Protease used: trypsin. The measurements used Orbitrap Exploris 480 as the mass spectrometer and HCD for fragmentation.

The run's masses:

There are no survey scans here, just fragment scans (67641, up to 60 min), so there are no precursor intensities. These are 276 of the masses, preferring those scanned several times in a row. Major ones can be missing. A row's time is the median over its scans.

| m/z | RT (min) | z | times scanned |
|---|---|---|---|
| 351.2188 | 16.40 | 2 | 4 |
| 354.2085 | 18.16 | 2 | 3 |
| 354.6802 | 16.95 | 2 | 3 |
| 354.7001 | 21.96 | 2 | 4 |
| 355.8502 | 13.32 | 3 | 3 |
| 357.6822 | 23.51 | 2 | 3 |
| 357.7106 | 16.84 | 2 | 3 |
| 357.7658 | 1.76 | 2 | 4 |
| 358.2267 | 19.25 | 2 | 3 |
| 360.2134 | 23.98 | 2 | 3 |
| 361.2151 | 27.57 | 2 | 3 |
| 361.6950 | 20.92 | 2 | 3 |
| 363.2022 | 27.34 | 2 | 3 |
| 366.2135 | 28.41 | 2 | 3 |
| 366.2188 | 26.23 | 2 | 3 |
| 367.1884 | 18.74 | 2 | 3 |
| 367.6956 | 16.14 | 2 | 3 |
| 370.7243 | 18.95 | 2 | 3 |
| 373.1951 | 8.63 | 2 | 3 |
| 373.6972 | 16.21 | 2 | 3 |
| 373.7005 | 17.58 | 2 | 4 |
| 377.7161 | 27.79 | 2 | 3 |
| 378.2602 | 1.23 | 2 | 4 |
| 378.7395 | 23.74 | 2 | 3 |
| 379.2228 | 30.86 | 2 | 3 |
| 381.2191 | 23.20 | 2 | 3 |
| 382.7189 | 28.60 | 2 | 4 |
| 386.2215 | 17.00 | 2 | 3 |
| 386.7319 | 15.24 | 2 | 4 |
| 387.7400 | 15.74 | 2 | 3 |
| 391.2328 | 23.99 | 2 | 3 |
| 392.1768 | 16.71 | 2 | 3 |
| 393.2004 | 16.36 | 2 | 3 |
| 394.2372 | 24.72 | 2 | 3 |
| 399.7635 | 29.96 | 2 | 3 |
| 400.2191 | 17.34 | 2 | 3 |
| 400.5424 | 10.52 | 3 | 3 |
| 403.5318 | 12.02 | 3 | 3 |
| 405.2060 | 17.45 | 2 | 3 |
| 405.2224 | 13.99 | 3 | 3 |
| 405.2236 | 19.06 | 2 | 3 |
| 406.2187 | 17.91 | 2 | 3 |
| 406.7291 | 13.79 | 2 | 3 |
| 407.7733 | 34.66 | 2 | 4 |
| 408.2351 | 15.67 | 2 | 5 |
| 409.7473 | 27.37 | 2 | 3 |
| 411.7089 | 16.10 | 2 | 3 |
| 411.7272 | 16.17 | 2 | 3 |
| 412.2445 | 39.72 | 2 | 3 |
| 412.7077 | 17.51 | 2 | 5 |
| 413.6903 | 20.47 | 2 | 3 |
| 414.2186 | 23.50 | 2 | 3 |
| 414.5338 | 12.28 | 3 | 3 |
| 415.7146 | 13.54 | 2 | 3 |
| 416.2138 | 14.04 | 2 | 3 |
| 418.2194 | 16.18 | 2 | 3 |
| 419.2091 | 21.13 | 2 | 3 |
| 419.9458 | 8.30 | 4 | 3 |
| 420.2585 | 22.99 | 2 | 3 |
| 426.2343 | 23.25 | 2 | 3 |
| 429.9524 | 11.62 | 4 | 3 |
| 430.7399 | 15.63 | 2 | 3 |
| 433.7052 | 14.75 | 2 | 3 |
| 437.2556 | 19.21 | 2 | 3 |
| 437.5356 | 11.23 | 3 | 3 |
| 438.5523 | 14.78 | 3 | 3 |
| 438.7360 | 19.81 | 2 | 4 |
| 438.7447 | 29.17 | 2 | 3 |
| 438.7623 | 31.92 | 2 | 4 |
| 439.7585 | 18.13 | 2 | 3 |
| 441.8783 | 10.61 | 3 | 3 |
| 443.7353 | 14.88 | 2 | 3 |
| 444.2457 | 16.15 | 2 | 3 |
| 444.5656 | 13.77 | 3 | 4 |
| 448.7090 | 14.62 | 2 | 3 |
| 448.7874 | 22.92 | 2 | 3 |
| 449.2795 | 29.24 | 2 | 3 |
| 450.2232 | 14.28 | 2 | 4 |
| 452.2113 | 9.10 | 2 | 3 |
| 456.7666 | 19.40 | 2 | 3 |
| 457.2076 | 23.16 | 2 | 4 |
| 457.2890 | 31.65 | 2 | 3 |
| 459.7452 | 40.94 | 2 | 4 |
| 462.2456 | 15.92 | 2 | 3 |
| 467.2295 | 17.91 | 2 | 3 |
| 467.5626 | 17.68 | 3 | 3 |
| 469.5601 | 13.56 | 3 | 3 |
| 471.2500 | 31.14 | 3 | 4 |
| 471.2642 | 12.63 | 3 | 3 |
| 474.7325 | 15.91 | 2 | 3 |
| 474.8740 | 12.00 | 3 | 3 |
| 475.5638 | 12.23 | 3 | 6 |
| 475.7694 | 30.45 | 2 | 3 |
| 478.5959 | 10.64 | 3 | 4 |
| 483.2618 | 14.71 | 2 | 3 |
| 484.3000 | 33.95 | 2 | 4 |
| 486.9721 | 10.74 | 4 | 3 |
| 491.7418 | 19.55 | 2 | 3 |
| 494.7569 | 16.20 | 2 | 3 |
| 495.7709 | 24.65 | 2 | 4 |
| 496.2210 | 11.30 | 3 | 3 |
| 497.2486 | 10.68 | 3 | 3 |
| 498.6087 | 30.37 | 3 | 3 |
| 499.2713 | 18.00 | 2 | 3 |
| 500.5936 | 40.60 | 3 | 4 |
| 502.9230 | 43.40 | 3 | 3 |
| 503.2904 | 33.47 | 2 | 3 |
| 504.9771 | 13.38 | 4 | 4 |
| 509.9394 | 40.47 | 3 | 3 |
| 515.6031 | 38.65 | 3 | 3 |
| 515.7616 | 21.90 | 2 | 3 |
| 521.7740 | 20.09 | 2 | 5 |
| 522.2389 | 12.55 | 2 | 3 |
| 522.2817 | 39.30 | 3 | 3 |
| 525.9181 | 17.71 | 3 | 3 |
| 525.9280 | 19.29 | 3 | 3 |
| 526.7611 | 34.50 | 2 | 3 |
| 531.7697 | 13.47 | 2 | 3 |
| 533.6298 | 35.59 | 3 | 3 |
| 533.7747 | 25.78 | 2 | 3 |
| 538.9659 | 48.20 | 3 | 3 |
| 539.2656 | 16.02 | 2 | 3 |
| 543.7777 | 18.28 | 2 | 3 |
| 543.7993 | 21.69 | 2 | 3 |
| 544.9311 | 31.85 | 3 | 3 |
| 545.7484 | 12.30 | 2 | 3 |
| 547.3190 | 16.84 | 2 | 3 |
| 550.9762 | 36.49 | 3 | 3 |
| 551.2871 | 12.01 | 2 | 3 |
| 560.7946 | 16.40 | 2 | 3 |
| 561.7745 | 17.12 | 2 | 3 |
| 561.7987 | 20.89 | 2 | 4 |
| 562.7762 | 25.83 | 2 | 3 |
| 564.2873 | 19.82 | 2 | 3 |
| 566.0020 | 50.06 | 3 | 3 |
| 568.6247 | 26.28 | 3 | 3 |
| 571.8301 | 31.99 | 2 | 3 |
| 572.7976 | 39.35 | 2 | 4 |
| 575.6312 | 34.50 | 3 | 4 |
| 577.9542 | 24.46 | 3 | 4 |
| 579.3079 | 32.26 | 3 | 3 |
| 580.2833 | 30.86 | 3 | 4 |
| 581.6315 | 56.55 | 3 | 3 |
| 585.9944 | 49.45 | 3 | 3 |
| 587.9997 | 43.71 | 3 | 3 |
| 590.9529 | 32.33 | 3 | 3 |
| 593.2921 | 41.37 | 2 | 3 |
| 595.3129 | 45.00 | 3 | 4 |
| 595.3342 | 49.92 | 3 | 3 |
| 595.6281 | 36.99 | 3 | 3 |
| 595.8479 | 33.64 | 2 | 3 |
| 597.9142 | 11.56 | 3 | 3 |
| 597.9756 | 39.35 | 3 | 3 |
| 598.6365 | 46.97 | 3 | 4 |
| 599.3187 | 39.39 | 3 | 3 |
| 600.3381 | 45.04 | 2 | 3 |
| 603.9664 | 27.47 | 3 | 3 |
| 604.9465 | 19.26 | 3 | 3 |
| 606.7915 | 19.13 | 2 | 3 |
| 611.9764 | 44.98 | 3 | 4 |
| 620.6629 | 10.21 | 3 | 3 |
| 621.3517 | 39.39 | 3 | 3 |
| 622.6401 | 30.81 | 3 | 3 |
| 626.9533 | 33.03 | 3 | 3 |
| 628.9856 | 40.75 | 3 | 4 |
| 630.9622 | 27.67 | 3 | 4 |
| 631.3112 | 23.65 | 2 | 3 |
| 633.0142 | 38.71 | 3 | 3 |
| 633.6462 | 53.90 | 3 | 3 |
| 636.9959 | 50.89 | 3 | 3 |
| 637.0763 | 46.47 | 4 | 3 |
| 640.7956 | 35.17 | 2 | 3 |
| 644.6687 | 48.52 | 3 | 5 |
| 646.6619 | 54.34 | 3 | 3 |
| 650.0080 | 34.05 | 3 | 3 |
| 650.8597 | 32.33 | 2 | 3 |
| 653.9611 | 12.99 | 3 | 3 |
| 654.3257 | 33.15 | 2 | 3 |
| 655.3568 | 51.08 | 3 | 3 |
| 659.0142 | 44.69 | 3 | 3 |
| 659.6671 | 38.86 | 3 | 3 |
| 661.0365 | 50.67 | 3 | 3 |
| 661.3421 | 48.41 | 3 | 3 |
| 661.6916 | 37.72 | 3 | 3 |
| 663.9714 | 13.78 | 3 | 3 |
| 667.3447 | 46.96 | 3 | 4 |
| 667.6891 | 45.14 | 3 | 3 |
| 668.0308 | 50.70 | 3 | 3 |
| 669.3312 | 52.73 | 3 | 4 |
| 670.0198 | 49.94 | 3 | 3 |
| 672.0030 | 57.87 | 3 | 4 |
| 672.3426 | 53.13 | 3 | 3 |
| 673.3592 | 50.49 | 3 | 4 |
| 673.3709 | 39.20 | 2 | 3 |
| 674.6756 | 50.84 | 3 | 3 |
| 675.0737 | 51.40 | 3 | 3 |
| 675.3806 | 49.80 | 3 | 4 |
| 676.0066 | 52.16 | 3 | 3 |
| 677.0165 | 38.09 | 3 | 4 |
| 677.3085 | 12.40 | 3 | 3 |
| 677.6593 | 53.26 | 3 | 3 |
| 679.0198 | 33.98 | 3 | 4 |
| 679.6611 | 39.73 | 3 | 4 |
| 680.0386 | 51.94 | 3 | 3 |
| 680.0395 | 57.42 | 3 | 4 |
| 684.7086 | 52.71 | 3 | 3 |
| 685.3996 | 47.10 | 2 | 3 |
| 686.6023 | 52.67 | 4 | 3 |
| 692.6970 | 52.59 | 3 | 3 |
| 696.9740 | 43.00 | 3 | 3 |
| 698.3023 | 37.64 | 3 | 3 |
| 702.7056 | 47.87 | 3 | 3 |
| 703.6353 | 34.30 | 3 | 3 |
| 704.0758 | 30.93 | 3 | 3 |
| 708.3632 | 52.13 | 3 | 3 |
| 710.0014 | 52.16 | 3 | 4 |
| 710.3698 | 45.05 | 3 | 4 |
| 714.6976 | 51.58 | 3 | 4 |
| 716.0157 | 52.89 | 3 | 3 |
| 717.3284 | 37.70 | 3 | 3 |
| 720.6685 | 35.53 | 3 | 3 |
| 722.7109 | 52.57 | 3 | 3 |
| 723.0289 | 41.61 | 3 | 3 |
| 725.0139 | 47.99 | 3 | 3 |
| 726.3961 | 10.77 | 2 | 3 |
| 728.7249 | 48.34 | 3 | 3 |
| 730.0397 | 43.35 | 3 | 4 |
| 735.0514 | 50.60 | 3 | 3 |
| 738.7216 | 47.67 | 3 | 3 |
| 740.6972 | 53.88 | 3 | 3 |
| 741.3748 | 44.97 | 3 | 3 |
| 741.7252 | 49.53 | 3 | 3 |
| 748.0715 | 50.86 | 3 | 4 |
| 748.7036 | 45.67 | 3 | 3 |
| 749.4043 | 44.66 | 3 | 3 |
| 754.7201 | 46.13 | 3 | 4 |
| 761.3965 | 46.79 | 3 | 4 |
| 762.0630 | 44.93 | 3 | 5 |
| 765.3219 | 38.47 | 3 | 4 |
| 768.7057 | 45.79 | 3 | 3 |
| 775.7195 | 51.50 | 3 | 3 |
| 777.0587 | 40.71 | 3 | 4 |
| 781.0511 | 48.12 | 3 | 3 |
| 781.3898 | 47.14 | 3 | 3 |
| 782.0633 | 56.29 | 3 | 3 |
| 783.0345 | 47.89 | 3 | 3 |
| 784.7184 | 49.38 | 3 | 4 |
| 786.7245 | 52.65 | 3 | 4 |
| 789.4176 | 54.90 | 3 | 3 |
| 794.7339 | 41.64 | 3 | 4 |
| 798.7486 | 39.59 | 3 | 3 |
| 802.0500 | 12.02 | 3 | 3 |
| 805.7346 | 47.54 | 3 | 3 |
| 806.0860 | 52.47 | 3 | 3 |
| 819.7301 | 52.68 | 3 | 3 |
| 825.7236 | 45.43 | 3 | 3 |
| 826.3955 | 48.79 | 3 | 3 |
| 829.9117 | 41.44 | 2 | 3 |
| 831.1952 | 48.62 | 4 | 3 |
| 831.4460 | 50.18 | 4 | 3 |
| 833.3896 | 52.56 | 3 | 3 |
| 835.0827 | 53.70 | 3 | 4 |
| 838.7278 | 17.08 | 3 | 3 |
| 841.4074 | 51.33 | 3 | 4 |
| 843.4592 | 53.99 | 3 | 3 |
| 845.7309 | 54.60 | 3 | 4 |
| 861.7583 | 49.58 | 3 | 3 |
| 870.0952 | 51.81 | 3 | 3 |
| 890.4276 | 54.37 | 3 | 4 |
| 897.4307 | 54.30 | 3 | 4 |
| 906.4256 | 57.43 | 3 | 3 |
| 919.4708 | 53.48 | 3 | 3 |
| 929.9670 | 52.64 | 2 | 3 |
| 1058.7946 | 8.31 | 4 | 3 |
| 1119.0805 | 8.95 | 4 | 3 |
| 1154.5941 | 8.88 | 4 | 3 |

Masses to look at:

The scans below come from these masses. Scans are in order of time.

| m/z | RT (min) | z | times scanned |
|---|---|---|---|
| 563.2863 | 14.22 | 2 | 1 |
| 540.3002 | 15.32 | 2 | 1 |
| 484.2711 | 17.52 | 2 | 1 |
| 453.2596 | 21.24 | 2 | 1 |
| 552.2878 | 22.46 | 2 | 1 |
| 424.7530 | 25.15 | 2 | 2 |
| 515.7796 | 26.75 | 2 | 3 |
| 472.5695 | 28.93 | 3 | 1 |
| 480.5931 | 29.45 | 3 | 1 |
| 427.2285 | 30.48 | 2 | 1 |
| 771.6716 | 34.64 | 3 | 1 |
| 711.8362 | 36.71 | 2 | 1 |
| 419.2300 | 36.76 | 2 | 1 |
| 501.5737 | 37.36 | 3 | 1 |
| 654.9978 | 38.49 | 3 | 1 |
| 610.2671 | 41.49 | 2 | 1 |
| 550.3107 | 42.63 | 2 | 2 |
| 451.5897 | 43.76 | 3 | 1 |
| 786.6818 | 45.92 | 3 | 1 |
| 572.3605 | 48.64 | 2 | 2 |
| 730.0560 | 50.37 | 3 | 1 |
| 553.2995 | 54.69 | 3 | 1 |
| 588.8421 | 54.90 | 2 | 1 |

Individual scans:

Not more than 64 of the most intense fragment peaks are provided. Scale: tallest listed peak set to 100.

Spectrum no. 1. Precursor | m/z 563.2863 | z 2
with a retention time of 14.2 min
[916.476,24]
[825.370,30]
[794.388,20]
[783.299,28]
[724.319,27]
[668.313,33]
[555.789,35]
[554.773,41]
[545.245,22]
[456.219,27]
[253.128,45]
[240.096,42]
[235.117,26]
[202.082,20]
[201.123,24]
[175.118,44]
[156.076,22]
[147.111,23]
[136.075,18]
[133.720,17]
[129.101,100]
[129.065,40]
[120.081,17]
Annotation: none
Best match: none found

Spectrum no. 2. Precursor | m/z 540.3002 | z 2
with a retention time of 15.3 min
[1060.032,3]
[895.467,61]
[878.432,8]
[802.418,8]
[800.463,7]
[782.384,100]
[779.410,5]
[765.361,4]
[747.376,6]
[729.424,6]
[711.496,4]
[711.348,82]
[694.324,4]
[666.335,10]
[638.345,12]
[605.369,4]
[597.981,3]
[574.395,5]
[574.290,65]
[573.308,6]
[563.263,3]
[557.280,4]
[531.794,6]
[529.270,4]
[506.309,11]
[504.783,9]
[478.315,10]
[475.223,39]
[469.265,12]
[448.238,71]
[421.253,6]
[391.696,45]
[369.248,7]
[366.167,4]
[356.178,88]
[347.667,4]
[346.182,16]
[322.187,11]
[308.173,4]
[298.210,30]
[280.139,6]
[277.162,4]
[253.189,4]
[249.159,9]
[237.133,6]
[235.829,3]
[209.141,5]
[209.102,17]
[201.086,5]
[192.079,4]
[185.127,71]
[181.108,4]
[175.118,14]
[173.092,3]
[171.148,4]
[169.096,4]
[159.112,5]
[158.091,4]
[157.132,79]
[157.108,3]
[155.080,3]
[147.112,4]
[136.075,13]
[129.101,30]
Annotation: 175.118 = y1, 346.182 = y3, 475.223 = y4, 574.290 = y5, 711.348 = y6, 356.178 = y6 2+, 782.384 = y7, 391.696 = y7 2+, 895.467 = y8, 448.238 = y8 2+, 504.783 = y9 2+, 185.127 = b2, 298.210 = b3, 369.248 = b4, 506.309 = b5, 605.369 = b6, 157.108 = y1-H2O, 158.091 = y1-NH3, 694.324 = y6-NH3, 347.667 = y6-NH3 2+, 765.361 = y7-NH3, 157.132 = a2, 181.108 = int. AH-CO, 209.102 = int. AH, 237.133 = int. HV, 322.187 = int. IAH, 421.253 = int. IAHV
Best match: AIIAHVEGNR (firm)

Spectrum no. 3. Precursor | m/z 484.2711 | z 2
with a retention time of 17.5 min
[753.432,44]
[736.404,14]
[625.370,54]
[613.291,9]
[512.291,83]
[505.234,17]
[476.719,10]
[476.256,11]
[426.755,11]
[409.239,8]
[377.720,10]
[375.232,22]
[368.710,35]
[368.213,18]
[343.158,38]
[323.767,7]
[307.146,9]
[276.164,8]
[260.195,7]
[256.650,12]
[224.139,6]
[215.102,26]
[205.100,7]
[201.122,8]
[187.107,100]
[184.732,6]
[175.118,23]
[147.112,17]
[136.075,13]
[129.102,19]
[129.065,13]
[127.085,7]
Annotation: 175.118 = y1, 276.164 = y2, 375.232 = y3, 512.291 = y4, 256.650 = y4 2+, 625.370 = y5, 753.432 = y6, 426.755 = y7 2+, 215.102 = b2, 343.158 = b3, 736.404 = y6-NH3, 368.213 = y6-H2O 2+, 368.710 = y6-NH3 2+, 187.107 = a2, 201.122 = int. VT
Best match: DVQIHVTR (firm)

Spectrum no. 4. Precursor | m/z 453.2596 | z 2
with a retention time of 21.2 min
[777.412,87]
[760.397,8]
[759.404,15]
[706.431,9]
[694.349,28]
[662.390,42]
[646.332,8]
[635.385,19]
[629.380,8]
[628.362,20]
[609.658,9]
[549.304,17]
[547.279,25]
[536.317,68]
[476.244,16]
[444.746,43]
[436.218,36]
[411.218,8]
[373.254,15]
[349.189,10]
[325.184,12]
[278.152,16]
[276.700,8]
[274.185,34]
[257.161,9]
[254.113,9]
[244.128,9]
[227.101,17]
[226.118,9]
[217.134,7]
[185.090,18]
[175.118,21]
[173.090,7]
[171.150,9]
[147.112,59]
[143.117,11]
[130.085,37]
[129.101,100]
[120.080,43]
Annotation: 147.112 = y1, 278.152 = y2, 349.189 = y3, 436.218 = y4, 549.304 = y5, 662.390 = y6, 777.412 = y7, 244.128 = b2, 628.362 = b6, 759.404 = b7, 129.101 = y1-H2O, 130.085 = y1-NH3, 226.118 = b2-H2O, 227.101 = b2-NH3, 444.746 = p-NH3 2+
Best match: KDLISAMK (firm)

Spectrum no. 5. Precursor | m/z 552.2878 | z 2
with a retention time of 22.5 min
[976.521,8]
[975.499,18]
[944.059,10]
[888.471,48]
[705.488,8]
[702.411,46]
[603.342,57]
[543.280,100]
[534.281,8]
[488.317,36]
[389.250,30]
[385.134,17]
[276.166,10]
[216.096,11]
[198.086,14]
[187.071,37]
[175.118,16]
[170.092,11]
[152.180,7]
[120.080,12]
Annotation: 175.118 = y1, 276.166 = y2, 389.250 = y3, 488.317 = y4, 603.342 = y5, 702.411 = y6, 888.471 = y8, 975.499 = y9, 216.096 = b2, 198.086 = b2-H2O, 385.134 = b4-NH3, 543.280 = p-H2O 2+, 187.071 = int. GE
Best match: QSGEVDVLTR (firm)

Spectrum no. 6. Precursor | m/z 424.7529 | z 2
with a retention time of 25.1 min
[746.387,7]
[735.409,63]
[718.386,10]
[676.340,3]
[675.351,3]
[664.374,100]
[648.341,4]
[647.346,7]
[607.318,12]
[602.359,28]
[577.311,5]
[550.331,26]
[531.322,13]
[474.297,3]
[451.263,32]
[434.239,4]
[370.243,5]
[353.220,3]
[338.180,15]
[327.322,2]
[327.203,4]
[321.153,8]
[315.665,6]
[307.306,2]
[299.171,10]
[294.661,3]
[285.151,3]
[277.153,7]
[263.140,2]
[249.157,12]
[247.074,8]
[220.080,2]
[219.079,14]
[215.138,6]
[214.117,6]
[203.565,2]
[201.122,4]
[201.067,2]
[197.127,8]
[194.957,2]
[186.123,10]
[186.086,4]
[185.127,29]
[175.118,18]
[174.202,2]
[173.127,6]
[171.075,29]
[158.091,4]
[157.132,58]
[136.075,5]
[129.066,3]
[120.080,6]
Annotation: 175.118 = y1, 338.180 = y2, 451.263 = y3, 550.331 = y4, 664.374 = y5, 735.409 = y6, 185.127 = b2, 299.171 = b3, 158.091 = y1-NH3, 321.153 = y2-NH3, 434.239 = y3-NH3, 647.346 = y5-NH3, 718.386 = y6-NH3, 157.132 = a2, 186.086 = int. AN, 186.123 = int. NV-CO, 214.117 = int. NV, 249.157 = int. LY-CO, 277.153 = int. LY, 285.151 = int. ANV, 327.203 = int. NVL, 136.075 = Y immonium
Best match: LANVLYR (firm)

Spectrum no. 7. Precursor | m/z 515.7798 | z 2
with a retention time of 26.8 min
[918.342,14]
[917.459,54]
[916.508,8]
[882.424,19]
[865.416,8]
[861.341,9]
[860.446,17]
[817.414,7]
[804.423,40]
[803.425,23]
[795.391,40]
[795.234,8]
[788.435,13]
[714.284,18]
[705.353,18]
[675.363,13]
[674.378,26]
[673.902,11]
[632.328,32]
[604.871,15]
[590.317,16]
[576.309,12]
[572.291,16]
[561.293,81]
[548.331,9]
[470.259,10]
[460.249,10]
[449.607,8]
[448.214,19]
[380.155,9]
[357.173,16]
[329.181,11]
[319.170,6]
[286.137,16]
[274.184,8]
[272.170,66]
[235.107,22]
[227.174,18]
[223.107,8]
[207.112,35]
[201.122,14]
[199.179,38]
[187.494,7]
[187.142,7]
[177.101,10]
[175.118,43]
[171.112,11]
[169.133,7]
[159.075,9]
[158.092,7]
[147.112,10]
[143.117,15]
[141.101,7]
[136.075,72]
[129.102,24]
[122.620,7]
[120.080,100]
Annotation: 175.118 = y1, 319.170 = y3, 448.214 = y4, 561.293 = y5, 674.378 = y6, 860.446 = y8, 917.459 = y9, 171.112 = b2, 286.137 = b3, 357.173 = b4, 470.259 = b5, 158.092 = y1-NH3, 329.181 = y6-NH3 2+, 143.117 = a2
Best match: IGDALLESGR (firm)

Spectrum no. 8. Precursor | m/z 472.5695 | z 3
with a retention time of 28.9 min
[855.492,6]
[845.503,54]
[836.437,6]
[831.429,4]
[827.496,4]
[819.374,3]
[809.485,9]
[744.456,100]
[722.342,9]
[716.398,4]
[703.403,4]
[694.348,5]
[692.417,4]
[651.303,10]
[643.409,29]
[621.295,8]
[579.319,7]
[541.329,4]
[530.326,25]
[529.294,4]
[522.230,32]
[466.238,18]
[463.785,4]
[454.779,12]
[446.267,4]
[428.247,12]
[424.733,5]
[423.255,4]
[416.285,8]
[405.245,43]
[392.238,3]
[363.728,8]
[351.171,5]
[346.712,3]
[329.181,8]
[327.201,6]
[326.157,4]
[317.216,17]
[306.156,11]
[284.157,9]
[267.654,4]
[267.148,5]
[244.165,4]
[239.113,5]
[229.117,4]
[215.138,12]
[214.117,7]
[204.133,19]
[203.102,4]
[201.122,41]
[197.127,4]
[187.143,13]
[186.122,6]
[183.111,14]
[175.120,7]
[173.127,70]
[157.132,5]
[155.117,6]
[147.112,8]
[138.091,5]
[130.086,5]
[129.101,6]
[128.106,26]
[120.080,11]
Annotation: 175.120 = y1, 306.156 = y2, 522.230 = y4, 621.295 = y5, 722.342 = y6, 239.113 = b2, 466.238 = b4, 579.319 = b5, 694.348 = b6, 819.374 = y7-H2O
Best match: HTLNIDTVSEMR (good)
Likely also present: VTTLNVLGK, 2+, precursor 472.79. Ions: 147.112 = y1, 201.122 = b2, 204.133 = y2, 317.216 = y3, 416.285 = y4, 529.294 = b5, 530.326 = y5, 643.409 = y6, 744.456 = y7, 845.503 = y8

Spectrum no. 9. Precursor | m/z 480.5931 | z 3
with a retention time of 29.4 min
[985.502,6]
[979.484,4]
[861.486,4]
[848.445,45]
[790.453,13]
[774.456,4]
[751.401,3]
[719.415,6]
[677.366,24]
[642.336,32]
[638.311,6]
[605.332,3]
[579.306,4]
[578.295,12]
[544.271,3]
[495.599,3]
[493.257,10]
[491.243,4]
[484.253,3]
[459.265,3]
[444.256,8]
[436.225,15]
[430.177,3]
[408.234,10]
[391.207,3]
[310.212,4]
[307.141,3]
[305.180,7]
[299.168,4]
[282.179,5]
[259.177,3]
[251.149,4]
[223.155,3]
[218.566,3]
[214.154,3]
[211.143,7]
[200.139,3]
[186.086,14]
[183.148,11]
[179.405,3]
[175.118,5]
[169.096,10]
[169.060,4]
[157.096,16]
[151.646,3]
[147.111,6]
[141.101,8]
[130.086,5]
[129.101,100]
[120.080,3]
Annotation: 147.111 = y1, 305.180 = y3, 491.243 = y5, 638.311 = y6, 751.401 = y7, 848.445 = y8, 985.502 = y9, 493.257 = y9 2+, 642.336 = y12 2+, 157.096 = b2, 130.086 = y1-NH3, 200.139 = y2-H2O, 484.253 = y9-H2O 2+, 129.101 = a2, 183.148 = int. PI-CO, 186.086 = int. GQ, 211.143 = int. PI, 223.155 = int. IH-CO, 251.149 = int. IH, 299.168 = int. GQI, 436.225 = int. GQIH, 544.271 = int. PIFAD, 120.080 = F immonium
Best match: GVGQIHPIFADSAK (firm)

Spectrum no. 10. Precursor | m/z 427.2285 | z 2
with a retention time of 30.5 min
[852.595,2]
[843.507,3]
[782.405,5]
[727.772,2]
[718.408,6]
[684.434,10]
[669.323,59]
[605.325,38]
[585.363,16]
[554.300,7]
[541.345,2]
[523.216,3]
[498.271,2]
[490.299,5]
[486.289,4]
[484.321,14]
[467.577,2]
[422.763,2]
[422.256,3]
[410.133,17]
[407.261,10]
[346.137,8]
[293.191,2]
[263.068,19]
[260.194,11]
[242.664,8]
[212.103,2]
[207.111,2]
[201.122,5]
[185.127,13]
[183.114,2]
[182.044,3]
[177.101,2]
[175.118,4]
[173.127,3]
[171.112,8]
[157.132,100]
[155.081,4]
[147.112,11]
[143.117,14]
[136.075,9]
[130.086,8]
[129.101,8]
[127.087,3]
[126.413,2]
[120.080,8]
Annotation: 147.112 = y1, 260.194 = y2, 407.261 = y3, 554.300 = y4, 669.323 = y5, 782.405 = y6, 185.127 = b2, 129.101 = y1-H2O, 130.086 = y1-NH3, 490.299 = y4-CH4SO, 605.325 = y5-CH4SO, 718.408 = y6-CH4SO, 157.132 = a2, 263.068 = int. DM(ox), 410.133 = int. DM(ox)F, 523.216 = int. IDM(ox)F, 120.080 = F immonium
Best match: AIDM(ox)FLK (firm)

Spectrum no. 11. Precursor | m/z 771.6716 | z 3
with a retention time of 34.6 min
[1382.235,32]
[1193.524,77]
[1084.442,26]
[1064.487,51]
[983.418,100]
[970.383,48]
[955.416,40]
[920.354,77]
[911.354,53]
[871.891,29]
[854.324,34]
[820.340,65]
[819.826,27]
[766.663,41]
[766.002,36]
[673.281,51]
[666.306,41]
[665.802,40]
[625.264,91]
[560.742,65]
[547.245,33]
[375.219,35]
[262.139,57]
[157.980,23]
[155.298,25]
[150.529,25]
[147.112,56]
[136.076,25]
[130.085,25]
Annotation: 147.112 = y1, 262.139 = y2, 375.219 = y3, 1064.487 = y9, 1193.524 = y10, 665.802 = y11 2+, 673.281 = b6, 983.418 = b8, 560.742 = b9 2+, 625.264 = b10 2+, 819.826 = b13 2+, 920.354 = b15 2+, 130.085 = y1-NH3, 854.324 = b14-H2O 2+, 911.354 = b15-H2O 2+, 955.416 = a8, 766.002 = p-NH3 3+, 136.076 = Y immonium, 666.306 = y11 2+ iso1
Best match: TREGNDFYHEMEESNVLDK (firm)

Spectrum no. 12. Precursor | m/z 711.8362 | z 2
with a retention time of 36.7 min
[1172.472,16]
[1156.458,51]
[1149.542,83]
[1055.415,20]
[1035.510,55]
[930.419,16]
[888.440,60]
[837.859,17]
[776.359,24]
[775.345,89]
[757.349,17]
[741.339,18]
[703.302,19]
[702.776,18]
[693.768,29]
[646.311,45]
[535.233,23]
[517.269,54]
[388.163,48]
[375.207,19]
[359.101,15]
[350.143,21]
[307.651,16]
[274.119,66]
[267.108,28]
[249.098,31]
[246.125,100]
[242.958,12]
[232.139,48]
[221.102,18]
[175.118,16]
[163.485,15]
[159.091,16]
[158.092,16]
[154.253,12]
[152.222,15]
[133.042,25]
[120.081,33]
Annotation: 175.118 = y1, 232.139 = y2, 517.269 = y5, 646.311 = y6, 775.345 = y7, 888.440 = y8, 1035.510 = y9, 1149.542 = y10, 274.119 = b2, 388.163 = b3, 535.233 = b4, 158.092 = y1-NH3, 757.349 = y7-H2O, 133.042 = a1, 246.125 = a2, 120.081 = F immonium
Best match: C(cam)LNFLEEPTSGR (firm)

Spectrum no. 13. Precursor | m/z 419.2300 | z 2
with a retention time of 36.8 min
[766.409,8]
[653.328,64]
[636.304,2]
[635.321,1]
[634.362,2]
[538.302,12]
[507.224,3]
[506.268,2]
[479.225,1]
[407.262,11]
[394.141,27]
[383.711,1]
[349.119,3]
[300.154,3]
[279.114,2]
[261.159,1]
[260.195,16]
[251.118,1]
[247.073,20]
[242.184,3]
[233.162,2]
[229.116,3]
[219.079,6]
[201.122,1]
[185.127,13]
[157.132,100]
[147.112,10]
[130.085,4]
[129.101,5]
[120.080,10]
Against scan 10, the neutral mass is about 16.00 Da lighter. Shared peaks include that scan's b2, y1, y2 and y3. Moved by the same mass: that scan's y4 to 538.302, y5 to 653.328, y6 to 766.409.
Annotation: 147.112 = y1, 260.195 = y2, 407.262 = y3, 538.302 = y4, 653.328 = y5, 766.409 = y6, 383.711 = y6 2+, 185.127 = b2, 300.154 = b3, 129.101 = y1-H2O, 130.085 = y1-NH3, 242.184 = y2-H2O, 635.321 = y5-H2O, 636.304 = y5-NH3, 157.132 = a2, 201.122 = int. ID-CO, 219.079 = int. DM-CO, 229.116 = int. ID, 233.162 = int. FL-CO, 247.073 = int. DM, 251.118 = int. MF-CO, 261.159 = int. FL, 279.114 = int. MF, 394.141 = int. DMF, 507.224 = int. IDMF, 120.080 = F immonium
Best match: AIDMFLK (firm)

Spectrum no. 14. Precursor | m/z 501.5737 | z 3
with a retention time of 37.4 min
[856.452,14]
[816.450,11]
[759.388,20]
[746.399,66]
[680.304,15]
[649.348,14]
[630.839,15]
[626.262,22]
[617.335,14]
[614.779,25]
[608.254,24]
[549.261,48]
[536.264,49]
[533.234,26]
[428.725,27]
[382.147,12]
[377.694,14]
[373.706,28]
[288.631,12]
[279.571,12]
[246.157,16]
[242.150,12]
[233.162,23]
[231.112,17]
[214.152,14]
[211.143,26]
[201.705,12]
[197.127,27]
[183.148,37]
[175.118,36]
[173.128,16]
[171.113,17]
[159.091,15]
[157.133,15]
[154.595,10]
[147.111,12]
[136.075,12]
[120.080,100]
Annotation: none
Best match: no peptide assigned

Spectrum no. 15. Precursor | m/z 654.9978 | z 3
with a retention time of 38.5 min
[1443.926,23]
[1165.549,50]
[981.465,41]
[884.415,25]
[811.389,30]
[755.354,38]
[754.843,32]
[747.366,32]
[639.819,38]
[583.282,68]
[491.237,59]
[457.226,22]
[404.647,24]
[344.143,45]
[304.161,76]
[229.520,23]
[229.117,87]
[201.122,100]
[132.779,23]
Annotation: 304.161 = y2, 747.366 = y7, 884.415 = y8, 981.465 = y9, 491.237 = y9 2+, 1165.549 = y11, 583.282 = y11 2+, 639.819 = y12 2+, 754.843 = y14 2+, 811.389 = y15 2+, 229.117 = b2, 201.122 = a2, 344.143 = int. LDD, 457.226 = int. LLDD
Best match: EVLLDDLPSPHGTIGDER (firm)

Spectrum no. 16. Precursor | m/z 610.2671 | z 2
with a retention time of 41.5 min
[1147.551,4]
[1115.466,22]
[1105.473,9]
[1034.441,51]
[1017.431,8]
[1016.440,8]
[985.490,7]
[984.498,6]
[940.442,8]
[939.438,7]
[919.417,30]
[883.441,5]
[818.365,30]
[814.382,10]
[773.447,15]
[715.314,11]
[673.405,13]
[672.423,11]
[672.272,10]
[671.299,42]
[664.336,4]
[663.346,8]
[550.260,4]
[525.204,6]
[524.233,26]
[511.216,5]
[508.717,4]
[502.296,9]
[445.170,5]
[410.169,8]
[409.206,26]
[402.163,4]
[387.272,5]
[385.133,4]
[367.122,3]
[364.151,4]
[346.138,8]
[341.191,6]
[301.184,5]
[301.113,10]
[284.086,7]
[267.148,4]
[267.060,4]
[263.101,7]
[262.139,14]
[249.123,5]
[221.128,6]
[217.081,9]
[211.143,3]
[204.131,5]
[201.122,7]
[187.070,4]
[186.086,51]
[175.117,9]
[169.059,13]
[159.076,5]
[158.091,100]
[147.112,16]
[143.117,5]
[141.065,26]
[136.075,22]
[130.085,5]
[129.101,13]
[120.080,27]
Annotation: 147.112 = y1, 262.139 = y2, 409.206 = y3, 524.233 = y4, 671.299 = y5, 818.365 = y6, 919.417 = y7, 1034.441 = y8, 1105.473 = y9, 186.086 = b2, 301.113 = b3, 402.163 = b4, 129.101 = y1-H2O, 130.085 = y1-NH3, 1016.440 = y8-H2O, 508.717 = y8-H2O 2+, 169.059 = b2-NH3, 284.086 = b3-NH3, 385.133 = b4-NH3, 158.091 = a2, 159.076 = int. AD-CO, 187.070 = int. AD, 217.081 = int. DT, 221.128 = int. TF-CO, 249.123 = int. TF, 263.101 = int. FD, 346.138 = int. DTF-H2O, 364.151 = int. DTF, 410.169 = int. FFD, 511.216 = int. DTFF, 120.080 = F immonium
Best match: NADTFFDFDK (firm)

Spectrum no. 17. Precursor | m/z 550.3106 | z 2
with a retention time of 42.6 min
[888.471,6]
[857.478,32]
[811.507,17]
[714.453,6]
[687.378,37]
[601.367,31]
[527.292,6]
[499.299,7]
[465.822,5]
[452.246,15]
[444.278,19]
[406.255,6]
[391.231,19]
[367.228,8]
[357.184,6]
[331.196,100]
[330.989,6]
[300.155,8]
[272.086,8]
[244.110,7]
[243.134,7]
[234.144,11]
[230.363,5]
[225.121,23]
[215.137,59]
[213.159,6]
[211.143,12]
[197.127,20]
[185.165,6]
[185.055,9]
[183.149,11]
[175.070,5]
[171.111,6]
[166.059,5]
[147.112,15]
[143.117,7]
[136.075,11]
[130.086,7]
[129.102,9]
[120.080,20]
Annotation: 147.112 = y1, 234.144 = y2, 331.196 = y3, 444.278 = y4, 687.378 = y6, 857.478 = y8, 243.134 = b2, 300.155 = b3, 129.102 = y1-H2O, 130.086 = y1-NH3, 225.121 = b2-H2O, 452.246 = b5-H2O, 215.137 = a2, 143.117 = int. LG-CO, 171.111 = int. LG, 183.149 = int. IP-CO, 211.143 = int. IP
Best match: ELGLGWIPSK (firm)

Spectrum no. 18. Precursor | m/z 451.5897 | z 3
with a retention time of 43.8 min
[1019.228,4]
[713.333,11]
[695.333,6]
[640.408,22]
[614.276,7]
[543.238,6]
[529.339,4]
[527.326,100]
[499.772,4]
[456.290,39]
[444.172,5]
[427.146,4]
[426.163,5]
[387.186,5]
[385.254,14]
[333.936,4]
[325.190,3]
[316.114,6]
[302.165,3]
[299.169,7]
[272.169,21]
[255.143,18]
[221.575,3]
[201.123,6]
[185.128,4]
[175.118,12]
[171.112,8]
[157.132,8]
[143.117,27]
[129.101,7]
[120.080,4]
Annotation: 175.118 = y1, 272.169 = y2, 385.254 = y3, 456.290 = y4, 527.326 = y5, 640.408 = y6, 171.112 = b2, 299.169 = b3, 614.276 = b6, 713.333 = b7, 255.143 = y2-NH3, 695.333 = b7-H2O, 143.117 = a2, 157.132 = int. IA-CO, 185.128 = int. IA, 316.114 = int. AED, 444.172 = int. QAED
Best match: GLQAEDVIAALPR (firm)

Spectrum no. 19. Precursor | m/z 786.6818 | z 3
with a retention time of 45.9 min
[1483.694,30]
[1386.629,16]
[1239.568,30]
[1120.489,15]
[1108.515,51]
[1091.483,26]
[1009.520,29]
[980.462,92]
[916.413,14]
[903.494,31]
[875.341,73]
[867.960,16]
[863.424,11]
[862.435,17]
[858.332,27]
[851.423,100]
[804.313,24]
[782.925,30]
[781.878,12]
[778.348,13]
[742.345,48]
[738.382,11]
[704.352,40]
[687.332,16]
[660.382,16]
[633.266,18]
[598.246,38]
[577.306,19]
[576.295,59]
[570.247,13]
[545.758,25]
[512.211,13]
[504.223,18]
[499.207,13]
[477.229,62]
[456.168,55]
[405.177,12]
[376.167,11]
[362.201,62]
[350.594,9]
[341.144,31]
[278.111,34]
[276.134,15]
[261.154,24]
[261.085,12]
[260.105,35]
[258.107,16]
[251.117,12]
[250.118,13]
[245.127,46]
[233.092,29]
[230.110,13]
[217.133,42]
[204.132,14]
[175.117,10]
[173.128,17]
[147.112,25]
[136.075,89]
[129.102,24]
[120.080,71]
Annotation: 147.112 = y1, 204.132 = y2, 261.154 = y3, 362.201 = y4, 477.229 = y5, 576.295 = y6, 704.352 = y7, 851.423 = y8, 980.462 = y9, 1108.515 = y10, 1239.568 = y11, 1386.629 = y12, 1483.694 = y13, 742.345 = y13 2+, 278.111 = b2, 804.313 = b7, 875.341 = b8, 129.102 = y1-H2O, 230.110 = y5-H2O 2+, 687.332 = y7-NH3, 1091.483 = y10-NH3, 545.758 = y10-H2O 2+, 260.105 = b2-H2O, 261.085 = b2-NH3, 858.332 = b8-NH3, 250.118 = a2, 217.133 = int. PF-CO, 245.127 = int. PF, 258.107 = int. QE, 276.134 = int. FQ, 341.144 = int. PDQ, 376.167 = int. PFM, 405.177 = int. QEF, 456.168 = int. PDQD, 504.223 = int. PFMQ, 598.246 = int. PDQDAA, 633.266 = int. PFMQE, 120.080 = F immonium, 136.075 = Y immonium
Best match: YNPDQDAAPFMQEFQVDTGGK (firm)

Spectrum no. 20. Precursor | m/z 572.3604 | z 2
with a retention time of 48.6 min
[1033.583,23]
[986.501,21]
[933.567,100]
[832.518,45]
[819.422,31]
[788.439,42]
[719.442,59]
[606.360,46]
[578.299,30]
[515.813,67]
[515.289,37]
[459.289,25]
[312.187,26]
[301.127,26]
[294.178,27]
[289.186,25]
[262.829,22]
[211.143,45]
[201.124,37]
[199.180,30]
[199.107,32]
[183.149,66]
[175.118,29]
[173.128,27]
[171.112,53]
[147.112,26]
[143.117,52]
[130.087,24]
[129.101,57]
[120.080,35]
Annotation: 147.112 = y1, 289.186 = y3, 459.289 = y5, 606.360 = y6, 719.442 = y7, 832.518 = y8, 933.567 = y9, 515.813 = y10 2+, 211.143 = b2, 312.187 = b3, 129.101 = y1-H2O, 130.087 = y1-NH3, 201.124 = y2-NH3, 294.178 = b3-H2O, 183.149 = a2, 143.117 = int. AV-CO, 171.112 = int. AV, 199.107 = int. PT, 120.080 = F immonium
Best match: LPTLLFAVAAK (firm)

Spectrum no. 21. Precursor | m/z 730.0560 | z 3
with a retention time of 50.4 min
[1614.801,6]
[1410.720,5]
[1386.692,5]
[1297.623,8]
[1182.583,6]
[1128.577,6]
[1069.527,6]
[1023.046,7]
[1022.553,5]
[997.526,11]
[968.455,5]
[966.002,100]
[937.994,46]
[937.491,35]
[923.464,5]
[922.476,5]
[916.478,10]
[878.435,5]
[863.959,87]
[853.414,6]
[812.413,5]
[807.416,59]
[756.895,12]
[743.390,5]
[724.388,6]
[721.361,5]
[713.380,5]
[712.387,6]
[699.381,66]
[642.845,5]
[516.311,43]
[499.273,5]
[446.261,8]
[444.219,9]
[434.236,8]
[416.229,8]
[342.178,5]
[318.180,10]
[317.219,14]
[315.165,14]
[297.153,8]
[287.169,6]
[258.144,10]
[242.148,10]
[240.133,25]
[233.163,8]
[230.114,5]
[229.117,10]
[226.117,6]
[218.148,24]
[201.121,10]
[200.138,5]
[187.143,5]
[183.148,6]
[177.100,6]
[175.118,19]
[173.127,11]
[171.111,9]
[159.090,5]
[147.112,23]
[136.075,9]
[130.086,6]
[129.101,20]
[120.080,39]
Annotation: 147.112 = y1, 218.148 = y2, 317.219 = y3, 446.261 = y4, 1128.577 = y10, 642.845 = y11 2+, 699.381 = y12 2+, 756.895 = y13 2+, 807.416 = y14 2+, 863.959 = y15 2+, 937.491 = y16 2+, 966.002 = y17 2+, 1022.553 = y18 2+, 258.144 = b3, 315.165 = b4, 129.101 = y1-H2O, 130.086 = y1-NH3, 200.138 = y2-H2O, 201.121 = y2-NH3, 240.133 = b3-H2O, 297.153 = b4-H2O, 444.219 = b5-H2O, 287.169 = a4, 724.388 = p-NH3 3+, 171.111 = int. LG, 229.117 = int. DI, 318.180 = int. LGF, 120.080 = F immonium, 937.994 = y16 2+ iso1, 1023.046 = y18 2+ iso1
Best match: GSLGFLTDIRPDELEVEVAK (firm)

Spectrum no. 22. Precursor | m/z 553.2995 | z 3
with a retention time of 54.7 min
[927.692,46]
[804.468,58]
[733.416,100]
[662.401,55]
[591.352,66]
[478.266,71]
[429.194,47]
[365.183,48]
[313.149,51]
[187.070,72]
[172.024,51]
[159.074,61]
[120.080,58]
Annotation: 365.183 = y3, 478.266 = y4, 591.352 = y5, 662.401 = y6, 733.416 = y7, 804.468 = y8, 187.070 = b2, 429.194 = b4, 159.074 = a2, 313.149 = int. PSQ
Best match: GELEPSQLAAALISMK (firm)

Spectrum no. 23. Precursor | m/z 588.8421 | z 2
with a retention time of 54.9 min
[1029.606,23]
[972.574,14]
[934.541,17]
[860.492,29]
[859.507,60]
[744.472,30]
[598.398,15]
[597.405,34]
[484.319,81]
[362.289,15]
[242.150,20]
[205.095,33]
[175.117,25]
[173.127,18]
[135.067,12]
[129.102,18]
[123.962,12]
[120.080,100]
Annotation: 175.117 = y1, 484.319 = y4, 597.405 = y5, 744.472 = y6, 859.507 = y7, 972.574 = y8, 1029.606 = y9, 205.095 = b2, 120.080 = F immonium
Best match: FGLDFIPLVR (firm)

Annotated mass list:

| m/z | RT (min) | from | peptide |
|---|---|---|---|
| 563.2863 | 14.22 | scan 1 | unknown |
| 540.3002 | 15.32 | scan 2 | AIIAHVEGNR |
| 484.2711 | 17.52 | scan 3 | DVQIHVTR |
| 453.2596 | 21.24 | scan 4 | KDLISAMK |
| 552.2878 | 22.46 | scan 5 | QSGEVDVLTR |
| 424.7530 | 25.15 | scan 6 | LANVLYR |
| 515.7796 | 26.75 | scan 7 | IGDALLESGR |
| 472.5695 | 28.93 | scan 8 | HTLNIDTVSEMR |
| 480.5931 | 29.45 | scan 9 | GVGQIHPIFADSAK |
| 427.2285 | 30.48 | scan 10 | AIDM(ox)FLK |
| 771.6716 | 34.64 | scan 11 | TREGNDFYHEMEESNVLDK |
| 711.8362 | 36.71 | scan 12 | C(cam)LNFLEEPTSGR |
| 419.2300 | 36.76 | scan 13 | AIDMFLK |
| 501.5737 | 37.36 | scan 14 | unknown |
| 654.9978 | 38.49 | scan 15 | EVLLDDLPSPHGTIGDER |
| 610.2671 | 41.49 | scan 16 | NADTFFDFDK |
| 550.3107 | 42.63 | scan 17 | ELGLGWIPSK |
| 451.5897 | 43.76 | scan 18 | GLQAEDVIAALPR |
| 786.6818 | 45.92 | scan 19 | YNPDQDAAPFMQEFQVDTGGK |
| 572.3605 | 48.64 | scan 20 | LPTLLFAVAAK |
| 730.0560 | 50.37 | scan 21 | GSLGFLTDIRPDELEVEVAK |
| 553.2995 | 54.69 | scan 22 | GELEPSQLAAALISMK |
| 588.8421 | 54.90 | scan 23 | FGLDFIPLVR |